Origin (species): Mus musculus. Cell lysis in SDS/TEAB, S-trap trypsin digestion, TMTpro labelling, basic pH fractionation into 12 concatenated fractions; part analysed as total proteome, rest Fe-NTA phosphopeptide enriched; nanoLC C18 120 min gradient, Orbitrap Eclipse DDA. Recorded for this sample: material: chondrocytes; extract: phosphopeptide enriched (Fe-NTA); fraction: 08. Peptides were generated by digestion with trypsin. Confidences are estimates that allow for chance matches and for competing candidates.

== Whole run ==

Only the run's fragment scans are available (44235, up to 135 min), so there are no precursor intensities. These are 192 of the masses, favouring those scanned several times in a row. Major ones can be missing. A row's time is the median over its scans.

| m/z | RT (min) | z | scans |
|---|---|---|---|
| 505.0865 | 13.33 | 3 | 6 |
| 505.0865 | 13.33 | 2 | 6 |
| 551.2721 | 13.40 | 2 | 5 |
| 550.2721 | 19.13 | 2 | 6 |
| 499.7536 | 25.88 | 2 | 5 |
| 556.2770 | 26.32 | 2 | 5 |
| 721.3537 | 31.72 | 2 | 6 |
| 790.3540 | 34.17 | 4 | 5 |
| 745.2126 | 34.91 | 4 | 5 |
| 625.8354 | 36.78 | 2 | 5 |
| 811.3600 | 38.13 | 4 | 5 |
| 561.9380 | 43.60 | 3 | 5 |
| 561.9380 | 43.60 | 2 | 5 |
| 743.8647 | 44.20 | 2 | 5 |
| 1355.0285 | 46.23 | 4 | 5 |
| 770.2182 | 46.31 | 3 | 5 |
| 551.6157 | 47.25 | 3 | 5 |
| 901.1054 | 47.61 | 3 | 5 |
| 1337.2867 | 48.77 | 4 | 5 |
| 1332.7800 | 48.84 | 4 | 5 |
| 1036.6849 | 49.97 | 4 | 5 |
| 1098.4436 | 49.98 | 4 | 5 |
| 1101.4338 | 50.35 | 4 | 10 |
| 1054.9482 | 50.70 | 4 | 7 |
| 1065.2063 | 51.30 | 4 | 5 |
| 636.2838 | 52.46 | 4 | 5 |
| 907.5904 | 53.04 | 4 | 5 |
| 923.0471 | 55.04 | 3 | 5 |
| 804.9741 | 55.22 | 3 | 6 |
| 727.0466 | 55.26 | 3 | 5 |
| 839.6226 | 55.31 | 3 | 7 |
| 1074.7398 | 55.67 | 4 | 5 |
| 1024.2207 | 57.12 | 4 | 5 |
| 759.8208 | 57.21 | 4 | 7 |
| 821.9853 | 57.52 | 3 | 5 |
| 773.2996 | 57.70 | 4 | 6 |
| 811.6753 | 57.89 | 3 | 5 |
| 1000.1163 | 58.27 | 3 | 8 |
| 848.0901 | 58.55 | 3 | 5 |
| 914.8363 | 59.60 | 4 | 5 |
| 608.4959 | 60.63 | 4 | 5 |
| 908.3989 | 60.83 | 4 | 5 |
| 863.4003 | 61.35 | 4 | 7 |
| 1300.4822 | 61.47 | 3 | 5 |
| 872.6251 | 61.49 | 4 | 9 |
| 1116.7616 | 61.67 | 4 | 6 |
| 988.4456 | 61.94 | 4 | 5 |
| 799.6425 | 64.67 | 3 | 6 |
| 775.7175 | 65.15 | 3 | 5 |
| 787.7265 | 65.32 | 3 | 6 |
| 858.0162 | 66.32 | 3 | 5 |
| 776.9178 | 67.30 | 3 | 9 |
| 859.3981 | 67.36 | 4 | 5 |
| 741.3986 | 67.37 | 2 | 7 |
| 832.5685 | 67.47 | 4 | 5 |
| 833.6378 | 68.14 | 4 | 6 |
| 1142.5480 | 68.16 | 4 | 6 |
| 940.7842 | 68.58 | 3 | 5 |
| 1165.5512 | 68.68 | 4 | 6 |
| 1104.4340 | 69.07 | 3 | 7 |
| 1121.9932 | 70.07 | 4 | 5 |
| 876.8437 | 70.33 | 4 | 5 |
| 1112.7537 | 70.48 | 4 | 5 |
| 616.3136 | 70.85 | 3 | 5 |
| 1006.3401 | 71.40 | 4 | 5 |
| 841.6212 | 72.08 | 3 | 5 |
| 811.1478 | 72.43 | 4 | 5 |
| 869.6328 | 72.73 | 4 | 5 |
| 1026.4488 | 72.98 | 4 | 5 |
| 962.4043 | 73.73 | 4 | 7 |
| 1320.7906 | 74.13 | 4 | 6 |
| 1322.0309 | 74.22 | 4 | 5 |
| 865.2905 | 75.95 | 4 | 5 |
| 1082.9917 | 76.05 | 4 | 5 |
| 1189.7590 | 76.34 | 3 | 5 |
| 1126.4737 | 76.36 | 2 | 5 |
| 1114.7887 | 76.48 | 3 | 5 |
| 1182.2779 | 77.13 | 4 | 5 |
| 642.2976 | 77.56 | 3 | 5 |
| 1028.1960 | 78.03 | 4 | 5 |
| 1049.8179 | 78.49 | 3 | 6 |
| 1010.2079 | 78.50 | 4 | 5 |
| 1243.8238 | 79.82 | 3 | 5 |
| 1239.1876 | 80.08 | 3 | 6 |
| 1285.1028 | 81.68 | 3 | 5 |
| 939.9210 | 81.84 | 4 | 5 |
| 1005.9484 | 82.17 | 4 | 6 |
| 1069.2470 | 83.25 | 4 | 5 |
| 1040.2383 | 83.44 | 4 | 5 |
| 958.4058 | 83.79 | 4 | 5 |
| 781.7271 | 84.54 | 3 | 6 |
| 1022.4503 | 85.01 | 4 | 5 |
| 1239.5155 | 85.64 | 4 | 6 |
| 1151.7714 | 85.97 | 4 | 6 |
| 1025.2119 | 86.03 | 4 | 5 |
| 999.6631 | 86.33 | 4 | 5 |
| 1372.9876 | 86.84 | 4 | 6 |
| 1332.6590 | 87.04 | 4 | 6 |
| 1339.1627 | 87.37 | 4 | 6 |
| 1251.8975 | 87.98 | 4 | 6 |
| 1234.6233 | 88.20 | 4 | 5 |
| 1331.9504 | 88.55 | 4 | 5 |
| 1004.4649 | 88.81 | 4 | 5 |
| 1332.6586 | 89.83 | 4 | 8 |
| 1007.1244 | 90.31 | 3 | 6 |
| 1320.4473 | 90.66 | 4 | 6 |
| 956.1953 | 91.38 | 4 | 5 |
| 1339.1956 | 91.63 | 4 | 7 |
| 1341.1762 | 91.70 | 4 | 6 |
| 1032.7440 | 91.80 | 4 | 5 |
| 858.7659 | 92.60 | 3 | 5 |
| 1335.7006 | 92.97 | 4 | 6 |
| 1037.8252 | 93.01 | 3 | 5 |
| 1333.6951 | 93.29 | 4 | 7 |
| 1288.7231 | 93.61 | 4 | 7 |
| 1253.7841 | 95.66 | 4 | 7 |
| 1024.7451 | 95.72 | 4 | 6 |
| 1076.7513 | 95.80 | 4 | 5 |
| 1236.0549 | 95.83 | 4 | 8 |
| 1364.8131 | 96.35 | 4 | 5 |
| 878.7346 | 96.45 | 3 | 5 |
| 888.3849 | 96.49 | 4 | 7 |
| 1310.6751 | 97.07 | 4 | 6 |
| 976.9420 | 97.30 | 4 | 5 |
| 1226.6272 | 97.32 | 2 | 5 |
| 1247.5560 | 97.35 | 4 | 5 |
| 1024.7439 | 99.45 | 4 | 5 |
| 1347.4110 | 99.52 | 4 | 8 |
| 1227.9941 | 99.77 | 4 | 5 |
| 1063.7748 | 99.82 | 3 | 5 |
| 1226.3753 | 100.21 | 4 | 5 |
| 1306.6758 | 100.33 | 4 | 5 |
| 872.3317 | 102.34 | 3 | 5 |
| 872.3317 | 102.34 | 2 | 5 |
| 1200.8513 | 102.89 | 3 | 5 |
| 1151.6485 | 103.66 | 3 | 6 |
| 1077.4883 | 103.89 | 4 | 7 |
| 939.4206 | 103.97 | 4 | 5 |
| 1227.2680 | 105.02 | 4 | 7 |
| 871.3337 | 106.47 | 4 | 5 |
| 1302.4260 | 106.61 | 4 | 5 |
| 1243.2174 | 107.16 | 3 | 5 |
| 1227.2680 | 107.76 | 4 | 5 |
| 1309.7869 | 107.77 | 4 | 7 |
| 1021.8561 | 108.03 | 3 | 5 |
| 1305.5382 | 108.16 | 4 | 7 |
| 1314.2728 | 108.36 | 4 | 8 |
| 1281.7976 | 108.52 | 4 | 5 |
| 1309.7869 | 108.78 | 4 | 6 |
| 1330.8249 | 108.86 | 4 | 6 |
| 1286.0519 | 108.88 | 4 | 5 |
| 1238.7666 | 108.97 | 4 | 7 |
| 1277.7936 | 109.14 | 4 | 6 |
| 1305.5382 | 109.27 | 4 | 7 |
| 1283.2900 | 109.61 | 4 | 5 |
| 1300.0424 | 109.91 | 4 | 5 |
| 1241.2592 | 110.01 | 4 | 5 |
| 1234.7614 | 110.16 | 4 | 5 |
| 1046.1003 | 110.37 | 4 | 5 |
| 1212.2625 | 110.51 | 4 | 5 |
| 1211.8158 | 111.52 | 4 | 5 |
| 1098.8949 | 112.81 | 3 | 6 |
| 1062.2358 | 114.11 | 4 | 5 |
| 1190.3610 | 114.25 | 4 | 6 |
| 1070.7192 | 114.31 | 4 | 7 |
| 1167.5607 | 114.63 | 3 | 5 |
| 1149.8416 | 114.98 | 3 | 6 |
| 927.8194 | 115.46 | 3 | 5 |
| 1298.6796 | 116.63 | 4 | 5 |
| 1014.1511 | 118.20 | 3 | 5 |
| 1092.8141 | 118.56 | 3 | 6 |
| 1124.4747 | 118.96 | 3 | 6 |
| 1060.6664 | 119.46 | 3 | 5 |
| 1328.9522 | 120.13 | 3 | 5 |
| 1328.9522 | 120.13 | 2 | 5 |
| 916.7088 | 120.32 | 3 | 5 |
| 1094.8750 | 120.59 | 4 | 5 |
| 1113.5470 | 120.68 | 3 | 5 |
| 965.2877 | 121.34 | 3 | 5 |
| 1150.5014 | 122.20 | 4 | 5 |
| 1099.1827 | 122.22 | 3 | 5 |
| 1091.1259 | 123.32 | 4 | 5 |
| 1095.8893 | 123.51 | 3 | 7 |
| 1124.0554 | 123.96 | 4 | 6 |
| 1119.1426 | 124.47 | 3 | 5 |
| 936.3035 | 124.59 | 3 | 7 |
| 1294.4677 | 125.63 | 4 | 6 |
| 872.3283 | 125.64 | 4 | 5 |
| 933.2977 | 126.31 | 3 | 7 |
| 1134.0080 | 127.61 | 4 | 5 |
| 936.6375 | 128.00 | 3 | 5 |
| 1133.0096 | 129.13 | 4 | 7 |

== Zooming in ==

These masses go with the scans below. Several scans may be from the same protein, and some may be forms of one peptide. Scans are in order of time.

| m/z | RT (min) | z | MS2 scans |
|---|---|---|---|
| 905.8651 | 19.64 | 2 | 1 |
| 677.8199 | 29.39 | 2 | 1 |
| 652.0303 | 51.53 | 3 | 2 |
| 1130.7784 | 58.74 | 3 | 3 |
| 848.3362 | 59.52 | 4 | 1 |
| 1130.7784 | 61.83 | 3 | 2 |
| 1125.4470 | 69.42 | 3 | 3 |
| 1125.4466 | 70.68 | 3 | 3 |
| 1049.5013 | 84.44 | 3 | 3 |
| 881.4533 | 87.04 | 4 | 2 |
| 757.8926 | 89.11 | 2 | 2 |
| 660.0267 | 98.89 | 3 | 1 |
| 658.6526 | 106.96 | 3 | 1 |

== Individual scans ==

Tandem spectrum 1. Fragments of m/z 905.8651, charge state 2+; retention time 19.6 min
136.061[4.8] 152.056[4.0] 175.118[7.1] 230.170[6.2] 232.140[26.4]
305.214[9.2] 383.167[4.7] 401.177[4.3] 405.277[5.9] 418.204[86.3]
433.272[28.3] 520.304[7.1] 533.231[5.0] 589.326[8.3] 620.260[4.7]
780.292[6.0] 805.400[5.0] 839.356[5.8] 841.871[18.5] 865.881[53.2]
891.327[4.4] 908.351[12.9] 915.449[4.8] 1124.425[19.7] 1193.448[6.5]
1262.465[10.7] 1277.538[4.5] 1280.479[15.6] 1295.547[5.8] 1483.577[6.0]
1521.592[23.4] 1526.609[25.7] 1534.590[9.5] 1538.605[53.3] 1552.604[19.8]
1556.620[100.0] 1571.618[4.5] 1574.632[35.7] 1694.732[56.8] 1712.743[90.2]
Call: [TMTpro]-QSS[Phospho]SEQC[Carbamidomethyl]SDGEGR, 0.98
Identified fragments: 175.118 (y(1)), 232.140 (y(2)), 418.204 (y(4)), 533.231 (y(5)), 620.260 (y(6)), 780.292 (y(7)), 908.351 (y(8)), 1124.425 (y(10)), 433.272 (b(1)), 520.304 (b(2)), 401.177 (y(4)-NH3), 891.327 (y(8)-NH3), 1193.448 (y(11)-H3PO4), 1280.479 (y(12)-H3PO4), 589.326 (b(3)-H3PO4), 805.400 (b(5)-H3PO4), 1295.547 (b(9)-H3PO4), 405.277 (a(1)), 305.214 (tag ion)

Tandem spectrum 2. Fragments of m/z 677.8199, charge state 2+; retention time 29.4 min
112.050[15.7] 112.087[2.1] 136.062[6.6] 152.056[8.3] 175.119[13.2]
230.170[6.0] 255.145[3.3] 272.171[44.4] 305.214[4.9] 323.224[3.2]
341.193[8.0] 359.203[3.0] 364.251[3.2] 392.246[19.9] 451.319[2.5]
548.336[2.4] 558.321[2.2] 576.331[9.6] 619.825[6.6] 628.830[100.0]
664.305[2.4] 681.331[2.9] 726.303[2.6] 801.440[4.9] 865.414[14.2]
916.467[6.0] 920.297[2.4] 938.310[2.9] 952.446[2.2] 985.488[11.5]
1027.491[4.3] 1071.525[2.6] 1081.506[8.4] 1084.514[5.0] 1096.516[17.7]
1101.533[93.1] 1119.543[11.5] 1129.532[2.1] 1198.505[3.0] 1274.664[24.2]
Call: [TMTpro]-SPSPQDS[Phospho]PR, 0.99
Identified fragments: 175.119 (y(1)), 272.171 (y(2)), 392.246 (b(1)), 576.331 (b(3)), 801.440 (b(5)), 916.467 (b(6)), 255.145 (y(2)-NH3), 341.193 (y(3)-H3PO4), 681.331 (y(6)-H3PO4), 865.414 (y(8)-H3PO4), 558.321 (b(3)-H2O), 985.488 (b(7)-H3PO4), 364.251 (a(1)), 548.336 (a(3)), 628.830 (precursor-H3PO4²⁺), 112.087 (imm R-NH3), 305.214 (tag ion)

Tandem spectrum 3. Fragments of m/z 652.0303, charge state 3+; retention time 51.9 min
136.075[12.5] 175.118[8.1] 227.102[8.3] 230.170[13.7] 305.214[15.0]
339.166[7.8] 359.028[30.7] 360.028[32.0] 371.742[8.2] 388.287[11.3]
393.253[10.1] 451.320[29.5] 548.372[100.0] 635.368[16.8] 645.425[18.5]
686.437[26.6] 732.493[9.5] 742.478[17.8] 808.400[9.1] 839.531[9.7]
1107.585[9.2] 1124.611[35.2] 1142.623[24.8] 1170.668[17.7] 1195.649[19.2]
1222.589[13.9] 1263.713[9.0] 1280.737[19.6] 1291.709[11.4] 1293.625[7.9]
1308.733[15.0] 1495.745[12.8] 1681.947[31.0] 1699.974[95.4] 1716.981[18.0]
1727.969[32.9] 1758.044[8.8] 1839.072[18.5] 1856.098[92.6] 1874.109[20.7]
Call: [TMTpro]-RRS[Phospho]PPEDAIPK[TMTpro], 0.99
Identified fragments: 451.320 (y(1)), 548.372 (y(2)), 732.493 (y(4)), 1170.668 (y(8)), 1222.589 (b(7)), 1293.625 (b(8)), 686.437 (b(3)-H3PO4), 1124.611 (b(7)-H3PO4), 1195.649 (b(8)-H3PO4), 1308.733 (b(9)-H3PO4), 305.214 (tag ion)

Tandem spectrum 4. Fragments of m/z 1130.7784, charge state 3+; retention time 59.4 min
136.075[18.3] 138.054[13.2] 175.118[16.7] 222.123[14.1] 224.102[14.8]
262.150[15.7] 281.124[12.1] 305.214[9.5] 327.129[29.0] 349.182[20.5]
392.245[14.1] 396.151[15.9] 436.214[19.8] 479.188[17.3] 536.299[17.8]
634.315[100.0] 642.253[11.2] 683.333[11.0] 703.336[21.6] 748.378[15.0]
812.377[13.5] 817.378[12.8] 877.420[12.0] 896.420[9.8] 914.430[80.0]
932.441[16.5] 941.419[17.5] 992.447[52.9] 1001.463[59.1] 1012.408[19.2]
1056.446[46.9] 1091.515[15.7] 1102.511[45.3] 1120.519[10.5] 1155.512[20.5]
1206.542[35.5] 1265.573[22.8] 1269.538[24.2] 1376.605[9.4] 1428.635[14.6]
Call: [TMTpro]-SGSM[Oxidation]EEDVDTS[Phospho]PGGDYYTSPNS[Phospho]PTSSSR, 0.80 / [TMTpro]-SGSM[Oxidation]EEDVDT[Phospho]SPGGDYYTSPNS[Phospho]PTSSSR, 0.20
The fragments leave the site open.
Identified fragments for the first candidate: 175.118 (y(1)), 262.150 (y(2)), 349.182 (y(3)), 436.214 (y(4)), 634.315 (y(6)), 1012.408 (y(9)), 392.245 (b(1)), 536.299 (b(3)), 683.333 (b(4)), 812.377 (b(5)), 941.419 (b(6)), 1056.446 (b(7)), 1155.512 (b(8)), 703.336 (y(7)-H3PO4), 817.378 (y(8)-H3PO4), 914.430 (y(9)-H3PO4), 1001.463 (y(10)-H3PO4), 1102.511 (y(11)-H3PO4), 1265.573 (y(12)-H3PO4), 1428.635 (y(13)-H3PO4), 748.378 (b(5)-CH4SO), 877.420 (b(6)-CH4SO), 992.447 (b(7)-CH4SO), 1091.515 (b(8)-CH4SO), 1206.542 (b(9)-CH4SO), 327.129 (internal PGGD), 136.075 (imm Y), 305.214 (tag ion)

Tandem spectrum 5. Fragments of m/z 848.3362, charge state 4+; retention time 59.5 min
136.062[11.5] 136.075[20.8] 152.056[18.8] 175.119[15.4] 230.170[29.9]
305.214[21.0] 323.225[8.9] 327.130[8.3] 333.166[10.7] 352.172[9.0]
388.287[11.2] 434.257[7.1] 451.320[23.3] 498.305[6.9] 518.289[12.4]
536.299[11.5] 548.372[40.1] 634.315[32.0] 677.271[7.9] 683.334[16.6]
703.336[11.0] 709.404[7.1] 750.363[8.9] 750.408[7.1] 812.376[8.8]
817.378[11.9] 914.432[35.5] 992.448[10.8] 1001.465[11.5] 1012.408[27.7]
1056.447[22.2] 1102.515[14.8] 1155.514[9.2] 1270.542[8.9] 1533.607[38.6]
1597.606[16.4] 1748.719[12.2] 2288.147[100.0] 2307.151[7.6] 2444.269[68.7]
Call: [TMTpro]-SGSM[Oxidation]EEDVDTS[Phospho]PGGDYYTSPNS[Phospho]PTSSSR, 0.70 / [TMTpro]-SGSM[Oxidation]EEDVDT[Phospho]SPGGDYYTSPNS[Phospho]PTSSSR, 0.10 / [TMTpro]-SGSM[Oxidation]EEDVDTSPGGDY[Phospho]YTSPNS[Phospho]PTSSSR, 0.05
The fragments leave the site open.
Identified fragments for the first candidate: 175.119 (y(1)), 634.315 (y(6)), 1012.408 (y(9)), 536.299 (b(3)), 683.334 (b(4)), 812.376 (b(5)), 1056.447 (b(7)), 1155.514 (b(8)), 1270.542 (b(9)), 703.336 (y(7)-H3PO4), 352.172 (y(7)-H3PO4²⁺), 817.378 (y(8)-H3PO4), 914.432 (y(9)-H3PO4), 1001.465 (y(10)-H3PO4), 1102.515 (y(11)-H3PO4), 518.289 (b(3)-H2O), 992.448 (b(7)-CH4SO), 327.130 (internal PGGD), 136.075 (imm Y), 305.214 (tag ion)

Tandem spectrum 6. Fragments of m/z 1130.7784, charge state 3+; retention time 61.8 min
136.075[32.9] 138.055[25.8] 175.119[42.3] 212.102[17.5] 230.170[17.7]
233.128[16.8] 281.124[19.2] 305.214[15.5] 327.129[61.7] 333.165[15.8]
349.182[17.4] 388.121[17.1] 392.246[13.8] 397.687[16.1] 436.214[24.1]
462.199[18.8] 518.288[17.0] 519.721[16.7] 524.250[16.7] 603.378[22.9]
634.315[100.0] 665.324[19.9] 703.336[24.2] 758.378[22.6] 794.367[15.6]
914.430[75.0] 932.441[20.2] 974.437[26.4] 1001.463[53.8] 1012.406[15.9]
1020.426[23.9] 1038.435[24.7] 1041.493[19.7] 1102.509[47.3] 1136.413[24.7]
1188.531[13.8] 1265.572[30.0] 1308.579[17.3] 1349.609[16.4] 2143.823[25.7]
Call: [TMTpro]-SGS[Phospho]M[Oxidation]EEDVDTSPGGDYYTSPNS[Phospho]PTSSSR, 0.98
Identified fragments: 175.119 (y(1)), 349.182 (y(3)), 436.214 (y(4)), 634.315 (y(6)), 1012.406 (y(9)), 392.246 (b(1)), 1136.413 (b(7)), 703.336 (y(7)-H3PO4), 914.430 (y(9)-H3PO4), 1001.463 (y(10)-H3PO4), 1102.509 (y(11)-H3PO4), 1265.572 (y(12)-H3PO4), 518.288 (b(3)-H3PO4), 665.324 (b(4)-H3PO4), 794.367 (b(5)-H3PO4), 1038.435 (b(7)-H3PO4), 212.102 (internal PN), 327.129 (internal PGGD), 136.075 (imm Y), 305.214 (tag ion)

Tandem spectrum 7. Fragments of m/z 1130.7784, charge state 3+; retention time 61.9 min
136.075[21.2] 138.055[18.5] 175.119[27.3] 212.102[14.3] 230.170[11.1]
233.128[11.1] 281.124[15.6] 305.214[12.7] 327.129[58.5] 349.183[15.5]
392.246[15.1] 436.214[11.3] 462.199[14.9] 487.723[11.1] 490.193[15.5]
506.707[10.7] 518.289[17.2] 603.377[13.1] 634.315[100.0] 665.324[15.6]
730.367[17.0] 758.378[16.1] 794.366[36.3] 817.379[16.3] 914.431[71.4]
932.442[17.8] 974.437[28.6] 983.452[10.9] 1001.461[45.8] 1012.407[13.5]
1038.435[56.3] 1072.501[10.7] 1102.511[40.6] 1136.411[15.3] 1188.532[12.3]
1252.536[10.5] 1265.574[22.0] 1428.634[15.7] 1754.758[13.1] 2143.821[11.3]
Same precursor as scan 6 and at about the same time. The peaks in common include that scan's b(1), b(7), y(1), y(3), y(4), y(6) and y(9).
Call: [TMTpro]-SGS[Phospho]M[Oxidation]EEDVDTSPGGDYYTSPNS[Phospho]PTSSSR, 0.98
Identified fragments: 175.119 (y(1)), 349.183 (y(3)), 436.214 (y(4)), 634.315 (y(6)), 1012.407 (y(9)), 506.707 (y(9)²⁺), 392.246 (b(1)), 1136.411 (b(7)), 817.379 (y(8)-H3PO4), 914.431 (y(9)-H3PO4), 1001.461 (y(10)-H3PO4), 1102.511 (y(11)-H3PO4), 1265.574 (y(12)-H3PO4), 1428.634 (y(13)-H3PO4), 1754.758 (y(17)-H3PO4), 518.289 (b(3)-H3PO4), 665.324 (b(4)-H3PO4), 794.366 (b(5)-H3PO4), 1038.435 (b(7)-H3PO4), 1252.536 (b(9)-H3PO4), 212.102 (internal PN), 327.129 (internal PGGD), 490.193 (internal PGGDY), 136.075 (imm Y), 305.214 (tag ion)

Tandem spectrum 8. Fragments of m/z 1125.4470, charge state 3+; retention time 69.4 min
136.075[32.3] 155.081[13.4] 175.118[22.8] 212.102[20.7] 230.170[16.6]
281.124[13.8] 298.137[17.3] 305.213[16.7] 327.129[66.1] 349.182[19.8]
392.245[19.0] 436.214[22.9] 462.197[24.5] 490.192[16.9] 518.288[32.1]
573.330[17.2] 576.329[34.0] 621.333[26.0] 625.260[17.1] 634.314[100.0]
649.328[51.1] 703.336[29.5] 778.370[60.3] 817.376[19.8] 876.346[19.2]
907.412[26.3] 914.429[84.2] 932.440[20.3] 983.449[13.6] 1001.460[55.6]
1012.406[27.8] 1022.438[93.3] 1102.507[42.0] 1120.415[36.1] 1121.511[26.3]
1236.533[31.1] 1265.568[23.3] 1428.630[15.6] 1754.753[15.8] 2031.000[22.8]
Relative to scan 6, the neutral mass is about 15.99 Da lighter. Shared peaks include scan 6's b(1), y(1), y(3), y(4), y(6) and y(9). Shifted by that mass: scan 6's b(7) to 1120.415.
Call: [TMTpro]-SGS[Phospho]MEEDVDTSPGGDYYTSPNS[Phospho]PTSSSR, 0.98
Identified fragments: 175.118 (y(1)), 349.182 (y(3)), 436.214 (y(4)), 634.314 (y(6)), 1012.406 (y(9)), 392.245 (b(1)), 876.346 (b(5)), 1120.415 (b(7)), 703.336 (y(7)-H3PO4), 817.376 (y(8)-H3PO4), 914.429 (y(9)-H3PO4), 1001.460 (y(10)-H3PO4), 1102.507 (y(11)-H3PO4), 1265.568 (y(12)-H3PO4), 1428.630 (y(13)-H3PO4), 1754.753 (y(17)-H3PO4), 518.288 (b(3)-H3PO4), 649.328 (b(4)-H3PO4), 778.370 (b(5)-H3PO4), 907.412 (b(6)-H3PO4), 1022.438 (b(7)-H3PO4), 1121.511 (b(8)-H3PO4), 1236.533 (b(9)-H3PO4), 155.081 (internal PG), 212.102 (internal PN), 327.129 (internal PGGD), 490.192 (internal PGGDY), 136.075 (imm Y), 305.213 (tag ion)

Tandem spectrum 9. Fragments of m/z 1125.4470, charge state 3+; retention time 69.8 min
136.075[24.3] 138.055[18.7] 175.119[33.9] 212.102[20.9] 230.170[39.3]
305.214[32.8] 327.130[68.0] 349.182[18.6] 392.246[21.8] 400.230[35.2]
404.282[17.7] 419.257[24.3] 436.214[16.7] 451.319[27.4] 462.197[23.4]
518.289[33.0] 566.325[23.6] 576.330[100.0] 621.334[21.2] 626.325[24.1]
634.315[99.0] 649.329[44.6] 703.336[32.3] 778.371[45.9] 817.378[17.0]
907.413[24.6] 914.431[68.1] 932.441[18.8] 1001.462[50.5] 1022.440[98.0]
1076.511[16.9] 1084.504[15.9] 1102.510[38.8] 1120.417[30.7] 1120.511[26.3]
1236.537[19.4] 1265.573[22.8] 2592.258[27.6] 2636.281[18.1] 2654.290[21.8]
The same precursor as scan 8 and at about the same time. The peaks in common include that scan's b(1), b(7), y(1), y(3), y(4) and y(6).
Call: [TMTpro]-SGS[Phospho]MEEDVDTSPGGDYYTSPNS[Phospho]PTSSSR, 0.98
Identified fragments: 175.119 (y(1)), 349.182 (y(3)), 436.214 (y(4)), 634.315 (y(6)), 392.246 (b(1)), 1120.417 (b(7)), 703.336 (y(7)-H3PO4), 817.378 (y(8)-H3PO4), 914.431 (y(9)-H3PO4), 1001.462 (y(10)-H3PO4), 1102.510 (y(11)-H3PO4), 1265.573 (y(12)-H3PO4), 518.289 (b(3)-H3PO4), 649.329 (b(4)-H3PO4), 778.371 (b(5)-H3PO4), 907.413 (b(6)-H3PO4), 1022.440 (b(7)-H3PO4), 1236.537 (b(9)-H3PO4), 212.102 (internal PN), 327.130 (internal PGGD), 136.075 (imm Y), 305.214 (tag ion)

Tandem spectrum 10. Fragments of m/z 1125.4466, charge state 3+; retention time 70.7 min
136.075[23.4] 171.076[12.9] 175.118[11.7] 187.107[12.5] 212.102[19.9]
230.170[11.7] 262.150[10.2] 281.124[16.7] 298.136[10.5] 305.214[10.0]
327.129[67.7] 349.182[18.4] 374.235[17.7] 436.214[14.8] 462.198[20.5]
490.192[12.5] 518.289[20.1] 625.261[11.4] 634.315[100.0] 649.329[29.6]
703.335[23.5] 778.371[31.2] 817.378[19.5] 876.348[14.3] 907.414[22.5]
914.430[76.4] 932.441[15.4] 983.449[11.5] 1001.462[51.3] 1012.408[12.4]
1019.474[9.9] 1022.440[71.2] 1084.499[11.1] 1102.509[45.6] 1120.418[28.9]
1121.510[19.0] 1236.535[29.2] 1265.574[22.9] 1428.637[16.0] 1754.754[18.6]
Same precursor as scan 8. A modification may sit on another residue here, which would move the fragments between the two sites. The peaks in common include scan 8's b(5), b(7), y(1), y(3), y(4), y(6) and y(9).
Call: [TMTpro]-S[Phospho]GSMEEDVDTSPGGDYYTSPNS[Phospho]PTSSSR, 0.50 / [TMTpro]-SGS[Phospho]MEEDVDTSPGGDYYTSPNS[Phospho]PTSSSR, 0.45
The fragments leave the site open.
Identified fragments for the first candidate: 175.118 (y(1)), 262.150 (y(2)), 349.182 (y(3)), 436.214 (y(4)), 634.315 (y(6)), 1012.408 (y(9)), 876.348 (b(5)), 1120.418 (b(7)), 703.335 (y(7)-H3PO4), 817.378 (y(8)-H3PO4), 914.430 (y(9)-H3PO4), 1001.462 (y(10)-H3PO4), 1102.509 (y(11)-H3PO4), 1265.574 (y(12)-H3PO4), 1428.637 (y(13)-H3PO4), 1754.754 (y(17)-H3PO4), 518.289 (b(3)-H3PO4), 649.329 (b(4)-H3PO4), 778.371 (b(5)-H3PO4), 907.414 (b(6)-H3PO4), 1022.440 (b(7)-H3PO4), 1121.510 (b(8)-H3PO4), 1236.535 (b(9)-H3PO4), 212.102 (internal PN), 327.129 (internal PGGD), 490.192 (internal PGGDY), 136.075 (imm Y), 305.214 (tag ion)

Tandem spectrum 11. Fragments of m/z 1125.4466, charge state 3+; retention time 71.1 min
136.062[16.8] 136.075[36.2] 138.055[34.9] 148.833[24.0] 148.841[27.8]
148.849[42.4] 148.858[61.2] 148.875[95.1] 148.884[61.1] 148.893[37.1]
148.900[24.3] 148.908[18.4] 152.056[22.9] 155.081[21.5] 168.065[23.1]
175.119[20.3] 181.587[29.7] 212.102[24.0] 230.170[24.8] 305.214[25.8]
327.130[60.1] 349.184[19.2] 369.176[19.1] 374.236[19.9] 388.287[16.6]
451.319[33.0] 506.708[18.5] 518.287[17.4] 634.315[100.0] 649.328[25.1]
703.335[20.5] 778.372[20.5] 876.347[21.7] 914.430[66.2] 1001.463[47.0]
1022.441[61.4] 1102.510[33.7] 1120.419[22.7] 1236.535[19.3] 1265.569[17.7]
Same precursor as scan 8, but 2 min later. Recurring here: that scan's b(5), b(7), y(1), y(3) and y(6).
Call: [TMTpro]-SGS[Phospho]MEEDVDTSPGGDYYTSPNS[Phospho]PTSSSR, 0.50 / [TMTpro]-S[Phospho]GSMEEDVDTSPGGDYYTSPNS[Phospho]PTSSSR, 0.40
The fragments leave the site open.
Identified fragments for the first candidate: 175.119 (y(1)), 349.184 (y(3)), 634.315 (y(6)), 506.708 (y(9)²⁺), 876.347 (b(5)), 1120.419 (b(7)), 703.335 (y(7)-H3PO4), 914.430 (y(9)-H3PO4), 1001.463 (y(10)-H3PO4), 1102.510 (y(11)-H3PO4), 1265.569 (y(12)-H3PO4), 518.287 (b(3)-H3PO4), 649.328 (b(4)-H3PO4), 778.372 (b(5)-H3PO4), 1022.441 (b(7)-H3PO4), 1236.535 (b(9)-H3PO4), 155.081 (internal PG), 212.102 (internal PN), 327.130 (internal PGGD), 136.075 (imm Y), 305.214 (tag ion)

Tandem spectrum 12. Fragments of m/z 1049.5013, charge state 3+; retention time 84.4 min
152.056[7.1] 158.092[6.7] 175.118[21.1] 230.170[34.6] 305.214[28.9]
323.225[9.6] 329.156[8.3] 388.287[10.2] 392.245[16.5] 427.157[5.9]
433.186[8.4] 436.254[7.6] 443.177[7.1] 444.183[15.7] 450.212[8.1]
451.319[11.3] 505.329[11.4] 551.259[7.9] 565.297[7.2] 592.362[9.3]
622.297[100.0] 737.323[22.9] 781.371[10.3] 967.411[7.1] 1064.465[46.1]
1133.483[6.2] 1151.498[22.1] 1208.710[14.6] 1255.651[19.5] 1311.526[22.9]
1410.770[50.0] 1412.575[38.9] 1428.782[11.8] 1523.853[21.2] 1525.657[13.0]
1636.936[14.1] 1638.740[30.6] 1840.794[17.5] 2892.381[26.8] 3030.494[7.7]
Call: [TMTpro]-SLSK[TMTpro]S[Phospho]DSDLLTC[Carbamidomethyl]SPTEDATMGSR, 0.80 / [TMTpro]-SLSK[TMTpro]SDS[Phospho]DLLTC[Carbamidomethyl]SPTEDATMGSR, 0.10
The fragments leave the site open.
Identified fragments for the first candidate: 175.118 (y(1)), 450.212 (y(4)), 551.259 (y(5)), 622.297 (y(6)), 737.323 (y(7)), 967.411 (y(9)), 1064.465 (y(10)), 1151.498 (y(11)), 1311.526 (y(12)), 1412.575 (y(13)), 1525.657 (y(14)), 1638.740 (y(15)), 1840.794 (y(17)), 392.245 (b(1)), 505.329 (b(2)), 592.362 (b(3)), 158.092 (y(1)-NH3), 433.186 (y(4)-NH3), 1133.483 (y(11)-H2O), 1208.710 (b(6)-H3PO4), 1410.770 (b(8)-H3PO4), 1523.853 (b(9)-H3PO4), 1636.936 (b(10)-H3PO4), 443.177 (internal PTED), 305.214 (tag ion)

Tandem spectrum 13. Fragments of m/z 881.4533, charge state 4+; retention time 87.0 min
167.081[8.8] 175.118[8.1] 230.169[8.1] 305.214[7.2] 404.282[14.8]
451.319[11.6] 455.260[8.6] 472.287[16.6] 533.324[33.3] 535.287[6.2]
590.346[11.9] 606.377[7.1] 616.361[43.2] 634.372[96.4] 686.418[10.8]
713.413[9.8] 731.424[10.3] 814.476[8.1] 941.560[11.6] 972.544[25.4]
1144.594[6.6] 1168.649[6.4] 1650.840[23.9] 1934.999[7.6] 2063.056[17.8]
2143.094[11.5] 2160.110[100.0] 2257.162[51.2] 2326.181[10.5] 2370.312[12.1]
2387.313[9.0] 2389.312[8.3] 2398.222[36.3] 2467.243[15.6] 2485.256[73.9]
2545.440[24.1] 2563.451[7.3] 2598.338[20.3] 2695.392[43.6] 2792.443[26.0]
Call: [TMTpro]-VETPPLSAS[Phospho]PPQQRPPGPGTGDSAQTLPSLR, 0.80 / [TMTpro]-VETPPLS[Phospho]ASPPQQRPPGPGTGDSAQTLPSLR, 0.20
The fragments leave the site open.
Identified fragments for the first candidate: 175.118 (y(1)), 472.287 (y(4)), 686.418 (y(6)), 814.476 (y(7)), 972.544 (y(9)), 1144.594 (y(11)), 1650.840 (y(17)), 1934.999 (y(19)), 2063.056 (y(20)), 2160.110 (y(21)), 2257.162 (y(22)), 404.282 (b(1)), 533.324 (b(2)), 634.372 (b(3)), 731.424 (b(4)), 941.560 (b(6)), 455.260 (y(4)-NH3), 535.287 (y(10)-H2O²⁺), 2143.094 (y(21)-NH3), 2326.181 (y(23)-H3PO4), 616.361 (b(3)-H2O), 713.413 (b(4)-H2O), 1168.649 (b(9)-H3PO4), 606.377 (a(3)), 305.214 (tag ion)

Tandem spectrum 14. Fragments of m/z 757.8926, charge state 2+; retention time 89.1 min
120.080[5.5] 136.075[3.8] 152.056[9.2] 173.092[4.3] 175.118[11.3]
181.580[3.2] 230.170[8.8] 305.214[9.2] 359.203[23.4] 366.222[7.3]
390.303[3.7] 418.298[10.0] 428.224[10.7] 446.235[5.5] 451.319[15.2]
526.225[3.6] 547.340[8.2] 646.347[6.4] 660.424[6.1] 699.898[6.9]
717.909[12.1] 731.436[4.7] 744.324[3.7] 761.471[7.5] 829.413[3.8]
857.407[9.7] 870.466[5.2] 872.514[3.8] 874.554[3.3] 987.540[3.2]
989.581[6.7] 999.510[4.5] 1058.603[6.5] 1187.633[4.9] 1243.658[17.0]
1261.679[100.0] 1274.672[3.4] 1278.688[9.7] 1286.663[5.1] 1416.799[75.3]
Call: [TMTpro]-LELTIDS[Phospho]PSR, 0.99
Identified fragments: 175.118 (y(1)), 359.203 (y(3)), 418.298 (b(1)), 547.340 (b(2)), 660.424 (b(3)), 761.471 (b(4)), 874.554 (b(5)), 989.581 (b(6)), 428.224 (y(4)-H3PO4), 870.466 (y(8)-H3PO4), 999.510 (y(9)-H3PO4), 1058.603 (b(7)-H3PO4), 390.303 (a(1)), 305.214 (tag ion)

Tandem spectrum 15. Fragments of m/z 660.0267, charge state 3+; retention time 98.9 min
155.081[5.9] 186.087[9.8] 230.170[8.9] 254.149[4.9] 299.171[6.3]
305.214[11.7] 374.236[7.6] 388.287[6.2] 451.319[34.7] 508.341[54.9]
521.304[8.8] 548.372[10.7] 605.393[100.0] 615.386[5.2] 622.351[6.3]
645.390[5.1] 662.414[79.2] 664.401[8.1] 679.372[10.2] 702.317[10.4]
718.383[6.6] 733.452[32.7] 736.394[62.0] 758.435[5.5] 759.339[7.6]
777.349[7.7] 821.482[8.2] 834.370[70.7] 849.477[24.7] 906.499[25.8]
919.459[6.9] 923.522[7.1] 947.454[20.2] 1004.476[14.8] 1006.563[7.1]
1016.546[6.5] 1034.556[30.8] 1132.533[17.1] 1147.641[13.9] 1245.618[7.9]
Call: [TMTpro]-S[Phospho]FTGGLGQLAGPGK[TMTpro], 0.99
Identified fragments: 451.319 (y(1)), 508.341 (y(2)), 605.393 (y(3)), 662.414 (y(4)), 733.452 (y(5)), 777.349 (b(4)), 834.370 (b(5)), 947.454 (b(6)), 1004.476 (b(7)), 1132.533 (b(8)), 1245.618 (b(9)), 645.390 (y(4)-NH3), 521.304 (b(2)-H3PO4), 622.351 (b(3)-H3PO4), 702.317 (b(3)-H2O), 679.372 (b(4)-H3PO4), 759.339 (b(4)-H2O), 736.394 (b(5)-H3PO4), 849.477 (b(6)-H3PO4), 906.499 (b(7)-H3PO4), 1034.556 (b(8)-H3PO4), 1147.641 (b(9)-H3PO4), 919.459 (a(6)), 155.081 (internal GP), 186.087 (internal GQ), 299.171 (internal LGQ), 305.214 (tag ion)

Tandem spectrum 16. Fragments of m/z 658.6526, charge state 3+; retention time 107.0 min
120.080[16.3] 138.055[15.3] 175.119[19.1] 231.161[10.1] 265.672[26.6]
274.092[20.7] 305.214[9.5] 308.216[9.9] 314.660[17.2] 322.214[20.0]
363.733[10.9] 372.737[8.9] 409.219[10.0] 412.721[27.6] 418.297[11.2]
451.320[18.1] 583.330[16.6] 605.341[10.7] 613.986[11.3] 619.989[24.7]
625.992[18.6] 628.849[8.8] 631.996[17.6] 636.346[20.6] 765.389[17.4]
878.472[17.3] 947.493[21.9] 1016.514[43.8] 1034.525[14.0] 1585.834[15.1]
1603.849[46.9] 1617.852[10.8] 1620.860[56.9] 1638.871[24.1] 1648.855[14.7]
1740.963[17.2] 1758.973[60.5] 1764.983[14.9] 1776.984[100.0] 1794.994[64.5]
Call: [TMTpro]-RS[Phospho]LTSS[Phospho]LENIFSR, 0.90 / [TMTpro]-RS[Phospho]LTS[Phospho]SLENIFSR, 0.05
The fragments leave the site open.
Identified fragments for the first candidate: 175.119 (y(1)), 409.219 (y(3)), 636.346 (y(5)), 765.389 (y(6)), 878.472 (y(7)), 231.161 (b(1)²⁺), 314.660 (b(2)²⁺), 947.493 (y(8)-H3PO4), 1034.525 (y(9)-H3PO4), 265.672 (b(2)-H3PO4²⁺), 322.214 (b(3)-H3PO4²⁺), 372.737 (b(4)-H3PO4²⁺), 412.721 (b(4)-H2O²⁺), 625.992 (precursor-H3PO4³⁺), 120.080 (imm F), 305.214 (tag ion)

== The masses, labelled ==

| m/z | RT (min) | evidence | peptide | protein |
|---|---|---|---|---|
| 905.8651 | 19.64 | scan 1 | [TMTpro]-QSS[Phospho]SEQC[Carbamidomethyl]SDGEGR | Tbc1d4 |
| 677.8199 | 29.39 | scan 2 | [TMTpro]-SPSPQDS[Phospho]PR | Nfic |
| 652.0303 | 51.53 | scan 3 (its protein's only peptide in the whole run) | [TMTpro]-RRS[Phospho]PPEDAIPK[TMTpro] | Rcc1 (rests on one peptide) |
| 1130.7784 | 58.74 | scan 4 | [TMTpro]-SGSM[Oxidation]EEDVDTS[Phospho]PGGDYYTSPNS[Phospho]PTSSSR (site uncertain) | Nfic |
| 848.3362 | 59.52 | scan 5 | [TMTpro]-SGSM[Oxidation]EEDVDTS[Phospho]PGGDYYTSPNS[Phospho]PTSSSR (site uncertain) | Nfic |
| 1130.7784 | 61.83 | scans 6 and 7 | [TMTpro]-SGS[Phospho]M[Oxidation]EEDVDTSPGGDYYTSPNS[Phospho]PTSSSR | Nfic |
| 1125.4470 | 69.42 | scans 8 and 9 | [TMTpro]-SGS[Phospho]MEEDVDTSPGGDYYTSPNS[Phospho]PTSSSR | Nfic |
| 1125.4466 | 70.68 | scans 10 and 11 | [TMTpro]-S[Phospho]GSMEEDVDTSPGGDYYTSPNS[Phospho]PTSSSR (site uncertain) | Nfic |
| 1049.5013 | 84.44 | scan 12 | [TMTpro]-SLSK[TMTpro]S[Phospho]DSDLLTC[Carbamidomethyl]SPTEDATMGSR (site uncertain) | Anks1a |
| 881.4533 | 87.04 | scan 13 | [TMTpro]-VETPPLSAS[Phospho]PPQQRPPGPGTGDSAQTLPSLR (site uncertain) | Tsc22d4 |
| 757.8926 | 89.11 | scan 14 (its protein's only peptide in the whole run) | [TMTpro]-LELTIDS[Phospho]PSR | Togaram1 (rests on one peptide) |
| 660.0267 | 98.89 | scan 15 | [TMTpro]-S[Phospho]FTGGLGQLAGPGK[TMTpro] | Tsc22d4 |
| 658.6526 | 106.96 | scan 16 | [TMTpro]-RS[Phospho]LTSS[Phospho]LENIFSR (site uncertain) | Tbc1d4 (or a close relative) |

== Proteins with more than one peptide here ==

- Scans 1 and 16: 2 peptides of Isoform 2 of TBC1 domain family member 4 (Tbc1d4, Q8BYJ6-2). These scans cover residues 572-584 and 678-690 of its 810 residues. 1 of the peptides could also come from a close relative.
- Scans 2, 4, 5, 6, 7, 8, 9, 10 and 11: 2 peptides of Nuclear factor 1 C-type (Nfic, P70255). These scans cover residues 284-311 and 337-345 of its 439 residues.
- Scans 13 and 15: 2 peptides of TSC22 domain family protein 4 (Tsc22d4, Q9EQN3). These scans cover residues 165-178 and 181-211 of its 387 residues.